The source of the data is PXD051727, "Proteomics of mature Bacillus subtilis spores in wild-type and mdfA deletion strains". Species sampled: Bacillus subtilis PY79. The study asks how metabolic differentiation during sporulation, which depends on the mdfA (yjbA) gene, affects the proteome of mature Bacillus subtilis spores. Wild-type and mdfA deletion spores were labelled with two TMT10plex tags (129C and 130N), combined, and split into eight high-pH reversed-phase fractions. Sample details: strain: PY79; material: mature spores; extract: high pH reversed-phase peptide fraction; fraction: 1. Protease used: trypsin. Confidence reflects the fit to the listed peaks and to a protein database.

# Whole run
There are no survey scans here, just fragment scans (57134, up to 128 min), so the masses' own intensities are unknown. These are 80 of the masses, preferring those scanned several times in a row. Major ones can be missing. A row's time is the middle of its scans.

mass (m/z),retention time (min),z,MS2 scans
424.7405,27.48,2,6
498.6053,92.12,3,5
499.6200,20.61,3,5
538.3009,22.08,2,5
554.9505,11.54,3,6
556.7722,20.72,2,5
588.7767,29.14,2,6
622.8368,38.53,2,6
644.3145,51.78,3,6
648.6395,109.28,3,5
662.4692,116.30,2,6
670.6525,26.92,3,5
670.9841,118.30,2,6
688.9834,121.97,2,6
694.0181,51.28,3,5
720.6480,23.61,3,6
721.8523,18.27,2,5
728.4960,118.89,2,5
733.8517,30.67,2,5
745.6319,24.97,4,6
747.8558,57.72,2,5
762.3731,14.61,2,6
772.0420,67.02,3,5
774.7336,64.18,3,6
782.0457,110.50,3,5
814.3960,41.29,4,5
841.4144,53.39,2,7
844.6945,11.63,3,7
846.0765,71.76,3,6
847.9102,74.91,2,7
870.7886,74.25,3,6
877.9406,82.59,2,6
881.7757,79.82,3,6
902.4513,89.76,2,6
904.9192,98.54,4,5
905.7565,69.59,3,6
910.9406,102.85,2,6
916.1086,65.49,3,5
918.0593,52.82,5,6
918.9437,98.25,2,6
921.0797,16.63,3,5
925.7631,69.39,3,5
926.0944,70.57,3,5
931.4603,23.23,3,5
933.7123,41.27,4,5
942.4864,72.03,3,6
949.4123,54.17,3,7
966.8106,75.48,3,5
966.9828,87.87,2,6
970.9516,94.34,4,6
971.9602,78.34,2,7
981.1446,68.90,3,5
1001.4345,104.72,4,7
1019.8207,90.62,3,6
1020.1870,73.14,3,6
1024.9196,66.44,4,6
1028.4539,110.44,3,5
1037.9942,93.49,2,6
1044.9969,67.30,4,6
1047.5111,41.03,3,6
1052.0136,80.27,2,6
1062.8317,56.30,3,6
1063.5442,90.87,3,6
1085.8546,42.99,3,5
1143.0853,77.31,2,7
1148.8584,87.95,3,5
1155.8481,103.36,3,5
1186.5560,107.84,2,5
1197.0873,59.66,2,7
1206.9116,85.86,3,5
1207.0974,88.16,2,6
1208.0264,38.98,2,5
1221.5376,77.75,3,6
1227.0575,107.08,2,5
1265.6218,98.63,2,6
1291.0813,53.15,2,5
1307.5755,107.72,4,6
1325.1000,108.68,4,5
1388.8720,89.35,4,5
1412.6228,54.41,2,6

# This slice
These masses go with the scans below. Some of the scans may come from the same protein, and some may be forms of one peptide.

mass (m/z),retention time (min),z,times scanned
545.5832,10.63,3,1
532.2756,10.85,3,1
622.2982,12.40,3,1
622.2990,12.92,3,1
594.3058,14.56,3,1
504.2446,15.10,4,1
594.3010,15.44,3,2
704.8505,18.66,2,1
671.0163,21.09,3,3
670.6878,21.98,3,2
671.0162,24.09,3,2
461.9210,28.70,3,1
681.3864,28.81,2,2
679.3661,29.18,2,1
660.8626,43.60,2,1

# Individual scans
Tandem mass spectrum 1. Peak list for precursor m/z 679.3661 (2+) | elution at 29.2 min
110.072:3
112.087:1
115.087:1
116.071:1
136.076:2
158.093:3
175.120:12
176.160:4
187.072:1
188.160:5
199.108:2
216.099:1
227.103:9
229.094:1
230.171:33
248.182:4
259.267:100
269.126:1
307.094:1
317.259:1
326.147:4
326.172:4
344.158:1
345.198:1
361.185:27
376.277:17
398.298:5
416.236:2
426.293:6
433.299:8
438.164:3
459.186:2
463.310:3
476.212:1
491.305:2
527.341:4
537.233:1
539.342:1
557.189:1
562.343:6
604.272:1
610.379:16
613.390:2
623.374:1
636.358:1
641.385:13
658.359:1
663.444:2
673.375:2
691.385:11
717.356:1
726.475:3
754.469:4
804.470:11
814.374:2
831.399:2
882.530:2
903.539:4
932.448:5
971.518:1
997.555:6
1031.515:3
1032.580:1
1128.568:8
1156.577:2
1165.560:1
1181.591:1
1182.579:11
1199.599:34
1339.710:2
Best candidate: (+229.16)-PVTNIQDGER
Posterior probability: 99%
Runners-up: n/a
Source protein: Catalase X (katX, P94377)
Fragment ions:
- 175.12: y1
- 361.19: y3
- 476.21: y4
- 604.27: y5
- 717.36: y6
- 831.40: y7
- 932.45: y8
- 1031.52: y9
- 426.29: b2
- 527.34: b3
- 641.39: b4
- 754.47: b5
- 882.53: b6
- 997.56: b7
- 158.09: y1-NH3
- 344.16: y3-NH3
- 459.19: y4-NH3
- 814.37: y7-NH3
- 623.37: b4-H2O
- 398.30: a2
- 613.39: a4
- 726.48: a5
- 112.09: R-NH3 immonium
- 230.17: cleaved tag

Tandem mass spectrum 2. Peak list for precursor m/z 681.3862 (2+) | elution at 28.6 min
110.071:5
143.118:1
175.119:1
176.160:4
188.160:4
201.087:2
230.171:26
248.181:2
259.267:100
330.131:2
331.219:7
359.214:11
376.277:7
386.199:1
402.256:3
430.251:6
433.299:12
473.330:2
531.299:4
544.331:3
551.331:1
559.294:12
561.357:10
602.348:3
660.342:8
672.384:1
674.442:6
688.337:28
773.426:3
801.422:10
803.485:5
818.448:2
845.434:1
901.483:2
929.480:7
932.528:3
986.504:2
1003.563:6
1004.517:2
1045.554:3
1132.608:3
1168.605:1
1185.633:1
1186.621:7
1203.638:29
Best candidate: (+229.16)-EAEEIQGK(+229.16)
Posterior probability: 99%
Runners-up: n/a
Source protein: Catalase X (katX, P94377)
Fragment ions:
- 376.28: y1
- 433.30: y2
- 561.36: y3
- 674.44: y4
- 803.49: y5
- 932.53: y6
- 1003.56: y7
- 359.21: b1
- 430.25: b2
- 559.29: b3
- 688.34: b4
- 801.42: b5
- 929.48: b6
- 986.50: b7
- 544.33: y3-NH3
- 331.22: a1
- 402.26: a2
- 531.30: a3
- 660.34: a4
- 773.43: a5
- 901.48: a6
- 672.38: prec-H2O++
- 330.13: int AEE
- 230.17: cleaved tag

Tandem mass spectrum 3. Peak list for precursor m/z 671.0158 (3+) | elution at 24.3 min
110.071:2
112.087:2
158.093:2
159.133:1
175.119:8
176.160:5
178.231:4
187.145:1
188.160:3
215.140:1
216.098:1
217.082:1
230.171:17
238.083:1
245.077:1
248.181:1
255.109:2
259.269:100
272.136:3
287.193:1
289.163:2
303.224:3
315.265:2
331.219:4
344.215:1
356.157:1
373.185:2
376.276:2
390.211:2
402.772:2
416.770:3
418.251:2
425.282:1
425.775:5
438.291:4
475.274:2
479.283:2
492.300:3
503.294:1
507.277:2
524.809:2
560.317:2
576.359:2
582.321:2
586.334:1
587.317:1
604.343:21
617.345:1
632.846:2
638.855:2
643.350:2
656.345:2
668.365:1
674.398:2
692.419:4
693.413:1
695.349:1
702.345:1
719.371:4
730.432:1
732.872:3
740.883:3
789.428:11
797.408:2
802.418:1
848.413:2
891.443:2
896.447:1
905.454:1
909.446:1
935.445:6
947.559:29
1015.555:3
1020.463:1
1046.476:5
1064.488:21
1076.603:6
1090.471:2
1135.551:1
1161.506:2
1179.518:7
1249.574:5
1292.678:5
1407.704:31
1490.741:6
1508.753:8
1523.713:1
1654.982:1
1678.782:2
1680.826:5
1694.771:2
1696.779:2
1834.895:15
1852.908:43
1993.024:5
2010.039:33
Best candidate: (+229.16)-TSGK(+229.16)N(+0.98)ESEDTLTNR
Posterior probability: 99%
Runners-up: n/a
Source protein: Catalase X (katX, P94377)
Fragment ions:
- 175.12: y1
- 289.16: y2
- 390.21: y3
- 503.29: y4
- 604.34: y5
- 719.37: y6
- 848.41: y7
- 935.45: y8
- 1064.49: y9
- 1179.52: y10
- 797.41: y12++
- 1680.83: y13
- 331.22: b1
- 418.25: b2
- 475.27: b3
- 416.77: b4++
- 947.56: b5
- 1076.60: b6
- 582.32: b7++
- 1292.68: b8
- 1407.70: b9
- 1508.75: b10
- 158.09: y1-NH3
- 272.14: y2-NH3
- 373.19: y3-NH3
- 586.33: y5-H2O
- 587.32: y5-NH3
- 702.35: y6-NH3
- 1046.48: y9-H2O
- 1161.51: y10-H2O
- 695.35: b9-H2O++
- 1490.74: b10-H2O
- 802.42: b11-H2O++
- 303.22: a1
- 617.35: int SGK(+229.16)N(+0.98)
- 112.09: R-NH3 immonium
- 230.17: cleaved tag

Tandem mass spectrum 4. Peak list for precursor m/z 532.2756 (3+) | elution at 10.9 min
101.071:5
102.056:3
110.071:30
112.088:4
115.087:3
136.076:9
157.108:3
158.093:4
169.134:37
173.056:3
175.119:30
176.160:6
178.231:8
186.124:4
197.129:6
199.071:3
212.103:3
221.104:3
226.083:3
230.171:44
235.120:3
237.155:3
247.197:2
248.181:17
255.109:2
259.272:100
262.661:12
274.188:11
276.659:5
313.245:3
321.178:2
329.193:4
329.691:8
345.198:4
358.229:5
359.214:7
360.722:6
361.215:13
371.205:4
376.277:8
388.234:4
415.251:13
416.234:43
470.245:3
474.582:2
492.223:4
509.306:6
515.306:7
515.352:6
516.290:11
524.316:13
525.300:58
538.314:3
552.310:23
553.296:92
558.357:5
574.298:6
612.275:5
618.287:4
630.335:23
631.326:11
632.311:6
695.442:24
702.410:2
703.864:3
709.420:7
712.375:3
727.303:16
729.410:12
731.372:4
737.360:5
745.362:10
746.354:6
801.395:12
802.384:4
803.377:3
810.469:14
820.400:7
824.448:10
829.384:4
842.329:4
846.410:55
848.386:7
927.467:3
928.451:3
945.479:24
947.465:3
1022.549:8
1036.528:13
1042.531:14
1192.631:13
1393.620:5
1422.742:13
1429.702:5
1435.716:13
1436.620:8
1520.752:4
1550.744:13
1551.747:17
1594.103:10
Best candidate: (+229.16)-Q(+0.98)GHPVTDNQNVR
Posterior probability: 75%
Runners-up: (+229.16)-QGHPVTDNQNVR picked at isotope +1 (20%)
Deamidation and a 13C precursor both add about 1 Da.
Source protein: Catalase X (katX, P94377)
Fragment ions for the first candidate:
- 175.12: y1
- 274.19: y2
- 388.23: y3
- 516.29: y4
- 630.34: y5
- 745.36: y6
- 846.41: y7
- 945.48: y8
- 1042.53: y9
- 359.21: b1
- 416.23: b2
- 553.30: b3
- 157.11: y1-H2O
- 158.09: y1-NH3
- 371.21: y3-NH3
- 829.38: y7-NH3
- 927.47: y8-H2O
- 928.45: y8-NH3
- 525.30: a3
- 101.07: Q immonium
- 110.07: H immonium
- 112.09: R-NH3 immonium
- 230.17: cleaved tag

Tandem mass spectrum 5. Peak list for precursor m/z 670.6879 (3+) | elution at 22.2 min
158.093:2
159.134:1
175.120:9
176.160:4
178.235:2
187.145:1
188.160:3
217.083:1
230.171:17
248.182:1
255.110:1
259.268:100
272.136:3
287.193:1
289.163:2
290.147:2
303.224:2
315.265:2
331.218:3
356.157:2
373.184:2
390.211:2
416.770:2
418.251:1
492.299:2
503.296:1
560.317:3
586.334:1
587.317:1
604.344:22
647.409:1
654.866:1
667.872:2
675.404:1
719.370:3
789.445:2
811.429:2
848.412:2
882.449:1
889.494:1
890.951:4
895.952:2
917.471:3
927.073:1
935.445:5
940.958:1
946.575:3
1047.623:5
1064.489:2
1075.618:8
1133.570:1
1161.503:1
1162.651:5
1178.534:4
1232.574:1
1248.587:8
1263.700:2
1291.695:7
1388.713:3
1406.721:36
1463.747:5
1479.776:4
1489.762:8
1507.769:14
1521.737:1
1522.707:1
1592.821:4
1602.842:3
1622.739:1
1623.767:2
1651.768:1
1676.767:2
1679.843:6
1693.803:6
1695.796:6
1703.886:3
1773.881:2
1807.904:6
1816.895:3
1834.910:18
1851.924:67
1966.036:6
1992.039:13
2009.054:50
Compared with scan 3, this peptide measures about 0.98 Da lighter. Recurring here: scan 3's y2, y3, y4, y5, y6, y7, y8 and y9. Moved by the same mass: scan 3's b5 to 946.58, b6 to 1075.62, b8 to 1291.70, b9 to 1406.72, b10 to 1507.77.
Best candidate: (+229.16)-TSGK(+229.16)NESEDTLTNR
Posterior probability: 99%
Runners-up: n/a
Source protein: Catalase X (katX, P94377)
Fragment ions:
- 175.12: y1
- 289.16: y2
- 390.21: y3
- 503.30: y4
- 604.34: y5
- 719.37: y6
- 848.41: y7
- 935.45: y8
- 1064.49: y9
- 1178.53: y10
- 1592.82: y12
- 1679.84: y13
- 331.22: b1
- 418.25: b2
- 416.77: b4++
- 946.58: b5
- 1075.62: b6
- 1162.65: b7
- 1291.70: b8
- 1406.72: b9
- 1507.77: b10
- 158.09: y1-NH3
- 272.14: y2-NH3
- 373.18: y3-NH3
- 586.33: y5-H2O
- 587.32: y5-NH3
- 1161.50: y10-NH3
- 1388.71: b9-H2O
- 1489.76: b10-H2O
- 1602.84: b11-H2O
- 1703.89: b12-H2O
- 303.22: a1
- 1047.62: a6
- 1263.70: a8
- 1479.78: a10
- 230.17: cleaved tag

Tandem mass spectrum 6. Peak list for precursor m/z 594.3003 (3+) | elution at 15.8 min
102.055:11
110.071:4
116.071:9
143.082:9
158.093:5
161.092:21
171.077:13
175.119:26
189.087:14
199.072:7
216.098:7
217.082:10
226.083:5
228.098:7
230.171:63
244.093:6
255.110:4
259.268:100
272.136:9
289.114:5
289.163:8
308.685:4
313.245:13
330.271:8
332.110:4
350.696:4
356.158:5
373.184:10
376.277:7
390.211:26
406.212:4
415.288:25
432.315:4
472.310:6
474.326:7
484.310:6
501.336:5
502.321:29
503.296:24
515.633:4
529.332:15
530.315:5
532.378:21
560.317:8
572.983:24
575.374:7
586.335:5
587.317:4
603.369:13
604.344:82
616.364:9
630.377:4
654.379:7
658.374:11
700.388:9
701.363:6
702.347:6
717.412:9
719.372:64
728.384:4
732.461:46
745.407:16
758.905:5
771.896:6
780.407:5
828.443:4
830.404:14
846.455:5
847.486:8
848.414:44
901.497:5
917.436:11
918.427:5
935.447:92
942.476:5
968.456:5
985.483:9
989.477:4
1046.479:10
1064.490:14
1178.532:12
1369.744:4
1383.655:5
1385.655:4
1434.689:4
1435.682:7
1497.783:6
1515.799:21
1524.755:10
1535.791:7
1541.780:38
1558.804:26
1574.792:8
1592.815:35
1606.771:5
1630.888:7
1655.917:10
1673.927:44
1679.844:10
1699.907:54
Relative to scan 5, this peptide measures about 229.16 Da lighter. The peaks in common include scan 5's y5, y6, y7, y8, y9, y10, y12 and y13. Shifted by that mass: that scan's b2 to 189.09, b5 to 717.41, b6 to 846.46.
Best candidate: TSGK(+229.16)NESEDTLTNR
Posterior probability: 99%
Runners-up: n/a
Source protein: Catalase X (katX, P94377)
Fragment ions:
- 175.12: y1
- 289.16: y2
- 390.21: y3
- 503.30: y4
- 604.34: y5
- 719.37: y6
- 848.41: y7
- 935.45: y8
- 1064.49: y9
- 1178.53: y10
- 1535.79: y11
- 1592.82: y12
- 1679.84: y13
- 189.09: b2
- 603.37: b4
- 717.41: b5
- 846.46: b6
- 1606.77: b13
- 158.09: y1-NH3
- 272.14: y2-NH3
- 373.18: y3-NH3
- 587.32: y5-NH3
- 701.36: y6-H2O
- 702.35: y6-NH3
- 830.40: y7-H2O
- 917.44: y8-H2O
- 918.43: y8-NH3
- 1046.48: y9-H2O
- 1574.79: y12-H2O
- 171.08: b2-H2O
- 228.10: b3-H2O
- 700.39: b5-NH3
- 350.70: b5-NH3++
- 828.44: b6-H2O
- 161.09: a2
- 575.37: a4
- 199.07: int ES-H2O
- 216.10: int TN
- 217.08: int ES
- 226.08: int NE-H2O
- 244.09: int NE
- 332.11: int SED
- 415.29: int GK(+229.16)
- 472.31: int K(+229.16)N
- 484.31: int SGK(+229.16)-H2O
- 502.32: int SGK(+229.16)
- 529.33: int GK(+229.16)N
- 616.36: int SGK(+229.16)N
- 658.37: int GK(+229.16)NE
- 102.06: E immonium
- 230.17: cleaved tag

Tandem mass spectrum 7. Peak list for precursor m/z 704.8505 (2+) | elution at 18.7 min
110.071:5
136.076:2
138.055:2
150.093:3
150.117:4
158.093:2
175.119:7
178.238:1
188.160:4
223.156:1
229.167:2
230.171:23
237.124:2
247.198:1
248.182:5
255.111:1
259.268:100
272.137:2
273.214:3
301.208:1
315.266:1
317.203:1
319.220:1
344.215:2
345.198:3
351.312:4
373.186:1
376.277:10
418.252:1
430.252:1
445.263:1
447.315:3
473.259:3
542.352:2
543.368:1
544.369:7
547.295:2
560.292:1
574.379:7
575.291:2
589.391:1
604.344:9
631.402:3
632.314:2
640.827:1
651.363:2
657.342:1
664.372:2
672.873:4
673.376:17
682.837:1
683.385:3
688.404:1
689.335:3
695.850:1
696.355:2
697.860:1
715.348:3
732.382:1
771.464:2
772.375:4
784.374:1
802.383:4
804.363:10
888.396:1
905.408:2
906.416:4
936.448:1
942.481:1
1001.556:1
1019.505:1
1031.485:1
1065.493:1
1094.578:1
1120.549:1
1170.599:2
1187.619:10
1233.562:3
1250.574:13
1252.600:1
Best candidate: (+229.16)-NESEDTLTNR picked at isotope +1
Posterior probability: 85%
Runners-up: n/a
Source protein: Catalase X (katX, P94377)
Fragment ions:
- 175.12: y1
- 604.34: y5
- 344.22: b1
- 473.26: b2
- 560.29: b3
- 689.34: b4
- 804.36: b5
- 905.41: b6
- 158.09: y1-NH3
- 272.14: y2-NH3
- 373.19: y3-NH3
- 888.40: b6-NH3
- 445.26: a2
- 230.17: cleaved tag
- 906.42: b6 isotope

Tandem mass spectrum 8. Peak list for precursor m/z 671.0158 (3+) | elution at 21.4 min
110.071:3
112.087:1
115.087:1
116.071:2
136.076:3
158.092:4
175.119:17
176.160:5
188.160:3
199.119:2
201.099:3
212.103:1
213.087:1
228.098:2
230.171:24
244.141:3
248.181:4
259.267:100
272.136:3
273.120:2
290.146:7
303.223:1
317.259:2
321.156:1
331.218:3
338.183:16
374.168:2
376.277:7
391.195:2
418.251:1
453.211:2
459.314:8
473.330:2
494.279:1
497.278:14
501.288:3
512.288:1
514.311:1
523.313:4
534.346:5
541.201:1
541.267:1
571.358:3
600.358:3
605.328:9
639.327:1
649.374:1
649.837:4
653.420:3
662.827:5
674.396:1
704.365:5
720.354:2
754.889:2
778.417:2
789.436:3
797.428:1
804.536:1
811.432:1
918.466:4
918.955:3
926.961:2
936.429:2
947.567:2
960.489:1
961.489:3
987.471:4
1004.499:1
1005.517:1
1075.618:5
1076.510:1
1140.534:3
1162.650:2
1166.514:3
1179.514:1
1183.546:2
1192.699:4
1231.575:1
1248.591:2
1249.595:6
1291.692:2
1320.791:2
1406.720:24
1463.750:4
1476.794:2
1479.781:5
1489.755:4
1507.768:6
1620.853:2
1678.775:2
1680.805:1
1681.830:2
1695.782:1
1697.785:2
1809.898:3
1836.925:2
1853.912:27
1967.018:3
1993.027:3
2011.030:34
The same precursor as scan 3, but 3 min earlier. A modification may sit on another residue here, which would move the fragments between the two sites. Shared peaks include scan 3's b1, b2, y1 and y10.
Best candidate: (+229.16)-TSGK(+229.16)NESEDTLTN(+0.98)R
Posterior probability: 99%
Runners-up: n/a
Source protein: Catalase X (katX, P94377)
Fragment ions:
- 175.12: y1
- 290.15: y2
- 391.20: y3
- 605.33: y5
- 720.35: y6
- 936.43: y8
- 1179.51: y10
- 331.22: b1
- 418.25: b2
- 1075.62: b6
- 1162.65: b7
- 1291.69: b8
- 1406.72: b9
- 1507.77: b10
- 1620.85: b11
- 1836.93: b13
- 158.09: y1-NH3
- 272.14: y2-H2O
- 273.12: y2-NH3
- 374.17: y3-NH3
- 1489.76: b10-H2O
- 303.22: a1
- 1479.78: a10
- 2011.03: prec
- 112.09: R-NH3 immonium
- 230.17: cleaved tag

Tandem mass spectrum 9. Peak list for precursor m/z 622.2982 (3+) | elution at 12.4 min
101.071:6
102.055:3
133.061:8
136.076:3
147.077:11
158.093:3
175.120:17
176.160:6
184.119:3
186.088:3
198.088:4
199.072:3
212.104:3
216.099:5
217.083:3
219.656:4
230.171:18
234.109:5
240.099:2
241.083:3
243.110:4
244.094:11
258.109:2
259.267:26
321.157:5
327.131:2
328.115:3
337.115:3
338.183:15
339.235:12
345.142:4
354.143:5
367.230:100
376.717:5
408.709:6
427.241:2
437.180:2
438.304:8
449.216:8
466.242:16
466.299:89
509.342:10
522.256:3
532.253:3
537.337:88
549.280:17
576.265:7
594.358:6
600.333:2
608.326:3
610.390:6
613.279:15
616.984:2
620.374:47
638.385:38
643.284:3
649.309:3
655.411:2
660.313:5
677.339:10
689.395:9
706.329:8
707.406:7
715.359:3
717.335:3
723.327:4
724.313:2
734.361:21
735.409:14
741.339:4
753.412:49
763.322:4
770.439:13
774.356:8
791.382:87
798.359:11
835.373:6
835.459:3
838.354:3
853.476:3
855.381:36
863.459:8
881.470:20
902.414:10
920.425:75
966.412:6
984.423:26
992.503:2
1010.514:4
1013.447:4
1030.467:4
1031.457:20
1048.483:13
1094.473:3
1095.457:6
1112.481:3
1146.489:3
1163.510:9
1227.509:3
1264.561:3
Best candidate: (+229.16)-HVATN(+0.98)QEGGQM(+15.99)QYR
Posterior probability: 99%
Runners-up: n/a
Source protein: Catalase X (katX, P94377)
Fragment ions:
- 175.12: y1
- 338.18: y2
- 466.24: y3
- 613.28: y4
- 741.34: y5
- 798.36: y6
- 855.38: y7
- 984.42: y8
- 1112.48: y9
- 1227.51: y10
- 367.23: b1
- 184.12: b1++
- 466.30: b2
- 537.34: b3
- 638.39: b4
- 753.41: b5
- 881.47: b6
- 1010.51: b7
- 158.09: y1-NH3
- 321.16: y2-NH3
- 449.22: y3-NH3
- 549.28: y4-CH4SO
- 677.34: y5-CH4SO
- 724.31: y5-NH3
- 734.36: y6-CH4SO
- 791.38: y7-CH4SO
- 838.35: y7-NH3
- 920.43: y8-CH4SO
- 966.41: y8-H2O
- 1048.48: y9-CH4SO
- 1094.47: y9-H2O
- 1095.46: y9-NH3
- 1163.51: y10-CH4SO
- 1264.56: y11-CH4SO
- 620.37: b4-H2O
- 863.46: b6-H2O
- 992.50: b7-H2O
- 339.24: a1
- 438.30: a2
- 509.34: a3
- 610.39: a4
- 853.48: a6
- 186.09: int GQ
- 199.07: int TN(+0.98)-H2O
- 216.10: int N(+0.98)Q-CO
- 217.08: int TN(+0.98)
- 240.10: int QE-H2O
- 243.11: int GGQ
- 244.09: int N(+0.98)Q
- 258.11: int QE
- 327.13: int TN(+0.98)Q-H2O
- 345.14: int TN(+0.98)Q
- 101.07: Q immonium
- 102.06: E immonium
- 136.08: Y immonium
- 230.17: cleaved tag

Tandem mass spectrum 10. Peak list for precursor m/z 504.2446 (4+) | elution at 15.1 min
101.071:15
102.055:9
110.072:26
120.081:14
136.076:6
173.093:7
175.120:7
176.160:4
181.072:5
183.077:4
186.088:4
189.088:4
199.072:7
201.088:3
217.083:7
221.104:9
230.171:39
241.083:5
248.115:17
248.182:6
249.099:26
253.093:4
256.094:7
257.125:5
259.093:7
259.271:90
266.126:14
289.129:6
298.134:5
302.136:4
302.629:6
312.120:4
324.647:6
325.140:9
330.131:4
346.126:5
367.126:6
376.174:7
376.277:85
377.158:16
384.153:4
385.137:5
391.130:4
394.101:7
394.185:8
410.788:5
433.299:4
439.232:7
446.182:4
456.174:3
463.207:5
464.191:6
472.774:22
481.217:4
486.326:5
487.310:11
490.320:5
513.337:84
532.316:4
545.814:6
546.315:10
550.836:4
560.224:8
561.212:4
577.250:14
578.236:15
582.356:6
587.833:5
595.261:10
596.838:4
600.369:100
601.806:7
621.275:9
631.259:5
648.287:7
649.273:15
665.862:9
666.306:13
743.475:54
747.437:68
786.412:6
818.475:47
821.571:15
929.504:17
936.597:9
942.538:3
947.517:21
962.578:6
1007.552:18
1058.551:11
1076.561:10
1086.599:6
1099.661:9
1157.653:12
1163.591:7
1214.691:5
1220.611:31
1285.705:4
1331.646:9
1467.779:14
Best candidate: QHQSNAQGSEEAFSHK(+229.16)
Posterior probability: 99%
Runners-up: n/a
Source protein: Catalase X (katX, P94377)
Fragment ions:
- 376.28: y1
- 513.34: y2
- 600.37: y3
- 747.44: y4
- 818.48: y5
- 947.52: y6
- 1076.56: y7
- 1163.59: y8
- 1220.61: y9
- 266.13: b2
- 394.19: b3
- 481.22: b4
- 595.26: b5
- 298.13: b5++
- 582.36: y3-H2O
- 929.50: y6-H2O
- 1058.55: y7-H2O
- 601.81: y9-H2O++
- 1331.65: y10-NH3
- 248.12: b2-H2O
- 249.10: b2-NH3
- 376.17: b3-H2O
- 377.16: b3-NH3
- 463.21: b4-H2O
- 464.19: b4-NH3
- 577.25: b5-H2O
- 578.24: b5-NH3
- 289.13: b5-H2O++
- 648.29: b6-H2O
- 649.27: b6-NH3
- 324.65: b6-H2O++
- 325.14: b6-NH3++
- 101.07: a1
- 173.09: int EA-CO
- 183.08: int EA-H2O
- 186.09: int NA
- 189.09: int SE-CO
- 199.07: int SE-H2O
- 201.09: int EA
- 217.08: int SE
- 241.08: int EE-H2O
- 257.13: int AQG
- 259.09: int EE
- 312.12: int EEA-H2O
- 330.13: int EEA
- 346.13: int SEE
- 102.06: E immonium
- 110.07: H immonium
- 120.08: F immonium
- 230.17: cleaved tag

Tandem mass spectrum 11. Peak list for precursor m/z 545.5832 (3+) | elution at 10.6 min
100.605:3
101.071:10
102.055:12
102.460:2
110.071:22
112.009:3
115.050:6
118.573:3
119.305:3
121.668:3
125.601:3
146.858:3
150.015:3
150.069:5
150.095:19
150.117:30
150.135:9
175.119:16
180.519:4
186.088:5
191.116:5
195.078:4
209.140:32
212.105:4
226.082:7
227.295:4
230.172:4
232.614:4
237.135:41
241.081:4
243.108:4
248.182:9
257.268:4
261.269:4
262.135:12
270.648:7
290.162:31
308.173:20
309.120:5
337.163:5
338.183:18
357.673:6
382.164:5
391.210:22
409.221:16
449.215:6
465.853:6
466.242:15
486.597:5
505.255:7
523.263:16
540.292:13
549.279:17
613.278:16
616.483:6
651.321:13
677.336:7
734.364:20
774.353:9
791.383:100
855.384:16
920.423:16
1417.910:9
Compared with scan 9, this peptide measures about 230.14 Da lighter. The peaks in common include scan 9's y1, y2, y3, y4 and y7. Shifted by that mass: that scan's b5 to 523.26, b6 to 651.32.
Best candidate: HVATNQEGGQM(+15.99)QYR
Posterior probability: 99%
Runners-up: n/a
Source protein: Catalase X (katX, P94377)
Fragment ions:
- 175.12: y1
- 338.18: y2
- 466.24: y3
- 613.28: y4
- 855.38: y7
- 237.14: b2
- 308.17: b3
- 409.22: b4
- 523.26: b5
- 262.14: b5++
- 651.32: b6
- 449.22: y3-NH3
- 549.28: y4-CH4SO
- 677.34: y5-CH4SO
- 734.36: y6-CH4SO
- 791.38: y7-CH4SO
- 920.42: y8-CH4SO
- 290.16: b3-H2O
- 391.21: b4-H2O
- 505.26: b5-H2O
- 209.14: a2
- 115.05: int GG
- 186.09: int GQ
- 243.11: int NQ
- 101.07: Q immonium
- 102.06: E immonium
- 110.07: H immonium

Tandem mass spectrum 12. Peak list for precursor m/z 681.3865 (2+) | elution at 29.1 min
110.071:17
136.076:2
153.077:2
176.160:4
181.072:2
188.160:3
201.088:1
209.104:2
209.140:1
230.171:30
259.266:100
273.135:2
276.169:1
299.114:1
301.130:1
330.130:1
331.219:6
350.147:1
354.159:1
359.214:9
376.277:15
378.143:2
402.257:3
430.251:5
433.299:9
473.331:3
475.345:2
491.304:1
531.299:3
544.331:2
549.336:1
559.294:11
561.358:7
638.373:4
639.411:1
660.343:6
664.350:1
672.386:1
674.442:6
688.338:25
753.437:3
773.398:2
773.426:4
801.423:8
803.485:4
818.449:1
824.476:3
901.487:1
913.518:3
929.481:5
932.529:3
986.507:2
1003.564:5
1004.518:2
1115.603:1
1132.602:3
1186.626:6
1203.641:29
The same precursor as scan 2. Recurring here: that scan's b7, y1, y2, y3, y4, y5, y6 and y7.
Best candidate: (+229.16)-EAEEIQGK(+229.16)
Posterior probability: 99%
Runners-up: n/a
Source protein: Catalase X (katX, P94377)
Fragment ions:
- 376.28: y1
- 433.30: y2
- 561.36: y3
- 674.44: y4
- 803.49: y5
- 932.53: y6
- 1003.56: y7
- 359.21: b1
- 430.25: b2
- 559.29: b3
- 688.34: b4
- 801.42: b5
- 929.48: b6
- 986.51: b7
- 544.33: y3-NH3
- 331.22: a1
- 402.26: a2
- 531.30: a3
- 660.34: a4
- 773.43: a5
- 901.49: a6
- 672.39: prec-H2O++
- 330.13: int AEE
- 230.17: cleaved tag

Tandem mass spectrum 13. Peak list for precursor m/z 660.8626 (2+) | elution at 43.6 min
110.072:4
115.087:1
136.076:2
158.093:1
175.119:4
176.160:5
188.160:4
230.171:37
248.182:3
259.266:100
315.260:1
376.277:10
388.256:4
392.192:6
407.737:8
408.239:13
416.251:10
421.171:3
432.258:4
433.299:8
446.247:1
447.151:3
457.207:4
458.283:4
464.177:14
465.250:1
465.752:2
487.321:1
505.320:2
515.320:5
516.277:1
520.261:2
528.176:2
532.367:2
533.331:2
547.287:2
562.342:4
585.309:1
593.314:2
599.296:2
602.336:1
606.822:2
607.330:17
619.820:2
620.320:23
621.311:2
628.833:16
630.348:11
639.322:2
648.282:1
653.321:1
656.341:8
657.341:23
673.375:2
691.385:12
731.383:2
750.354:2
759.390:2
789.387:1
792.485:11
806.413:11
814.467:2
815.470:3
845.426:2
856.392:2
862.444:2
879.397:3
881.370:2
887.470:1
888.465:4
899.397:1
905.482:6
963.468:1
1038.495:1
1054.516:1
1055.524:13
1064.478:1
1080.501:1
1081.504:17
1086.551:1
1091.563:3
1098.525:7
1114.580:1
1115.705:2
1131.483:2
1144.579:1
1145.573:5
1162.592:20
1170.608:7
Best candidate: (+229.16)-WVN(+0.98)EEGK(+229.16)
Posterior probability: 99%
Runners-up: n/a
Source protein: Catalase X (katX, P94377)
Fragment ions:
- 376.28: y1
- 433.30: y2
- 562.34: y3
- 691.39: y4
- 806.41: y5
- 905.48: y6
- 416.25: b1
- 515.32: b2
- 630.35: b3
- 759.39: b4
- 673.38: y4-H2O
- 789.39: y5-NH3
- 887.47: y6-H2O
- 388.26: a1
- 487.32: a2
- 230.17: cleaved tag

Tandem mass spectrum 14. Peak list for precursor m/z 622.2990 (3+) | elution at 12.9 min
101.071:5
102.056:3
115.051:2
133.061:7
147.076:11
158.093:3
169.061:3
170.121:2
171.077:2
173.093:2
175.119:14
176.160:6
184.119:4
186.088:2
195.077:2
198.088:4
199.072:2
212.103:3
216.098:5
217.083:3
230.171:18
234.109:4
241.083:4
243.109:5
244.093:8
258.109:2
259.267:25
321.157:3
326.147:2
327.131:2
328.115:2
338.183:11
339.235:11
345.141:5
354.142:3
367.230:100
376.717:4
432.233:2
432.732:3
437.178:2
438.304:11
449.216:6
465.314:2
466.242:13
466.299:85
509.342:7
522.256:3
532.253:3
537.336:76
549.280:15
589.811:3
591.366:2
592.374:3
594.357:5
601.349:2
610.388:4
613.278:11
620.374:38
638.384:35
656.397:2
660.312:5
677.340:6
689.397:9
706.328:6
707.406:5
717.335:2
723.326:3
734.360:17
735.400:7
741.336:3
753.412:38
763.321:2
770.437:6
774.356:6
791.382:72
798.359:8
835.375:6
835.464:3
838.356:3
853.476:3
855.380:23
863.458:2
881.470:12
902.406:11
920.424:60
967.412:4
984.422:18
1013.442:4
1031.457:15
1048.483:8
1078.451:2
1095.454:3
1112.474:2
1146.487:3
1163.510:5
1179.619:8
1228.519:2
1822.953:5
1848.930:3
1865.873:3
The same precursor as scan 9. Shared peaks include scan 9's y2, y3, y4, y5, y6, y7, y8 and y9.
Best candidate: (+229.16)-HVATN(+0.98)QEGGQM(+15.99)QYR
Posterior probability: 98%
Runners-up: n/a
Source protein: Catalase X (katX, P94377)
Fragment ions:
- 175.12: y1
- 338.18: y2
- 466.24: y3
- 613.28: y4
- 741.34: y5
- 798.36: y6
- 855.38: y7
- 984.42: y8
- 1112.47: y9
- 367.23: b1
- 184.12: b1++
- 466.30: b2
- 537.34: b3
- 638.38: b4
- 753.41: b5
- 881.47: b6
- 158.09: y1-NH3
- 321.16: y2-NH3
- 449.22: y3-NH3
- 549.28: y4-CH4SO
- 677.34: y5-CH4SO
- 734.36: y6-CH4SO
- 791.38: y7-CH4SO
- 838.36: y7-NH3
- 920.42: y8-CH4SO
- 1048.48: y9-CH4SO
- 1095.45: y9-NH3
- 1163.51: y10-CH4SO
- 620.37: b4-H2O
- 735.40: b5-H2O
- 863.46: b6-H2O
- 432.23: b6-H2O++
- 339.24: a1
- 438.30: a2
- 509.34: a3
- 610.39: a4
- 853.48: a6
- 115.05: int GG
- 173.09: int AT
- 186.09: int GQ
- 199.07: int TN(+0.98)-H2O
- 216.10: int N(+0.98)Q-CO
- 217.08: int TN(+0.98)
- 243.11: int GGQ
- 244.09: int N(+0.98)Q
- 258.11: int QE
- 327.13: int TN(+0.98)Q-H2O
- 345.14: int TN(+0.98)Q
- 101.07: Q immonium
- 102.06: E immonium
- 230.17: cleaved tag

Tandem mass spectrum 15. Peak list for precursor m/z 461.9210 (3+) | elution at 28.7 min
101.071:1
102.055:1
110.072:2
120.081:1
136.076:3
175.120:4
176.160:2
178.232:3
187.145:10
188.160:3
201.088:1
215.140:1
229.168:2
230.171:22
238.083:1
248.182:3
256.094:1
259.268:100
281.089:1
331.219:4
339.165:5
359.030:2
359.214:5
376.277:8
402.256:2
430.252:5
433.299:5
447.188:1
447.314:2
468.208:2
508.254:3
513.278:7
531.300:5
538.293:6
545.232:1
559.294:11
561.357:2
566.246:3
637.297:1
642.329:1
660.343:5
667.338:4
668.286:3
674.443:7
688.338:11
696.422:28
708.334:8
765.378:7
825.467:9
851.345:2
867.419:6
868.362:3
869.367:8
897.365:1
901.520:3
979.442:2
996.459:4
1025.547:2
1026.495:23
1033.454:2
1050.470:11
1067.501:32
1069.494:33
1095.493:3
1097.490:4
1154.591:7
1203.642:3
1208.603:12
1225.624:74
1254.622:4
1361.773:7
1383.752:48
Best candidate: (+229.16)-EAEEIQGK(+229.16) with a sodium ion in place of a proton (+21.982 Da); the site is not settled
Posterior probability: 40%
Runners-up: n/a
Source protein: Catalase X (katX, P94377), if the peptide is right
Fragment ions:
- 376.28: y1
- 433.30: y2
- 561.36: y3
- 674.44: y4
- 825.47: y5
- 1025.55: y7
- 513.28: y7++
- 359.21: b1
- 430.25: b2
- 559.29: b3
- 331.22: a1
- 402.26: a2
- 531.30: a3
- 1383.75: prec
- 101.07: Q immonium
- 102.06: E immonium
- 230.17: cleaved tag

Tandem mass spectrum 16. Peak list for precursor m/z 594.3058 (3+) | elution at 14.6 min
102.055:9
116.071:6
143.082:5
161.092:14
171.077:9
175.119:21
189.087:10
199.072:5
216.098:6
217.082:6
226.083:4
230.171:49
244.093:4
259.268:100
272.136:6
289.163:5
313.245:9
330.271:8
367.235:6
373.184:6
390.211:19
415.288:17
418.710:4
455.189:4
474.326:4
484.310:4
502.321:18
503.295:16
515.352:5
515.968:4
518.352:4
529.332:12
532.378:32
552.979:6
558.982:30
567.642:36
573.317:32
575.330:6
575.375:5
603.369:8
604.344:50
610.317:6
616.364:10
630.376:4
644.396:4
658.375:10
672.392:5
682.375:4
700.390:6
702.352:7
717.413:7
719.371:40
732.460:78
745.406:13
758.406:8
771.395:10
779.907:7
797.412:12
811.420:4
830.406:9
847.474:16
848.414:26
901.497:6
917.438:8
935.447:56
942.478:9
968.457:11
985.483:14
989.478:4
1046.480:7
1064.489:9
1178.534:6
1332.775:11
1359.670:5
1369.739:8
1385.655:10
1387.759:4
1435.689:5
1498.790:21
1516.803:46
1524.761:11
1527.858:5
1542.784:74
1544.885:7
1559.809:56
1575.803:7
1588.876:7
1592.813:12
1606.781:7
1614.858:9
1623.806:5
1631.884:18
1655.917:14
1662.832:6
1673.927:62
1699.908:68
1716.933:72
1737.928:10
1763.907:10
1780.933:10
Same precursor as scan 6. Recurring here: scan 6's y4, y5, y6, y7, y8, y9, y10 and y12.
Best candidate: TSGK(+229.16)NESEDTLTNR
Posterior probability: 90%
Runners-up: n/a
Source protein: Catalase X (katX, P94377)
Fragment ions:
- 175.12: y1
- 289.16: y2
- 390.21: y3
- 503.30: y4
- 604.34: y5
- 719.37: y6
- 848.41: y7
- 935.45: y8
- 1064.49: y9
- 1178.53: y10
- 1592.81: y12
- 189.09: b2
- 603.37: b4
- 717.41: b5
- 1606.78: b13
- 272.14: y2-NH3
- 373.18: y3-NH3
- 830.41: y7-H2O
- 917.44: y8-H2O
- 1046.48: y9-H2O
- 1662.83: y13-NH3
- 171.08: b2-H2O
- 700.39: b5-NH3
- 161.09: a2
- 575.38: a4
- 484.31: int SGK(+229.16)-H2O
- 502.32: int SGK(+229.16)
- 529.33: int GK(+229.16)N
- 616.36: int SGK(+229.16)N
- 658.38: int GK(+229.16)NE
- 102.06: E immonium
- 230.17: cleaved tag

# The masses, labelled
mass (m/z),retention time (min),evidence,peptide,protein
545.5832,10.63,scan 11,HVATNQEGGQM(+15.99)QYR,katX
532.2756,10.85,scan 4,(+229.16)-Q(+0.98)GHPVTDNQNVR (uncertain),katX
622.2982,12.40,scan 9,(+229.16)-HVATN(+0.98)QEGGQM(+15.99)QYR,katX
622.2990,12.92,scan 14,(+229.16)-HVATN(+0.98)QEGGQM(+15.99)QYR,katX
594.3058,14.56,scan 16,TSGK(+229.16)NESEDTLTNR,katX
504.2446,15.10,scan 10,QHQSNAQGSEEAFSHK(+229.16),katX
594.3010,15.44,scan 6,TSGK(+229.16)NESEDTLTNR,katX
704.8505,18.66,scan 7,(+229.16)-NESEDTLTNR picked at isotope +1,katX
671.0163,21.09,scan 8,(+229.16)-TSGK(+229.16)NESEDTLTN(+0.98)R,katX
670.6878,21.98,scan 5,(+229.16)-TSGK(+229.16)NESEDTLTNR,katX
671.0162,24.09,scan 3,(+229.16)-TSGK(+229.16)N(+0.98)ESEDTLTNR,katX
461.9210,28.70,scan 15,"(+229.16)-EAEEIQGK(+229.16) and a sodium ion in place of a proton (+21.982 Da), position not fixed by the fragments (only a guess)","katX, if the peptide is right"
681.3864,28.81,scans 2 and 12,(+229.16)-EAEEIQGK(+229.16),katX
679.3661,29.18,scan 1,(+229.16)-PVTNIQDGER,katX
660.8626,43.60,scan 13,(+229.16)-WVN(+0.98)EEGK(+229.16),katX

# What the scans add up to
- Scans 1, 2, 3, 4, 5, 6, 7, 8, 9, 10, 11, 12, 13, 14 and 16: 8 peptides of Catalase X (katX, P94377). These scans cover residues 9-50, 185-194, 235-241, 262-269 and 394-407 of its 547 residues. Scan 15 may belong here too.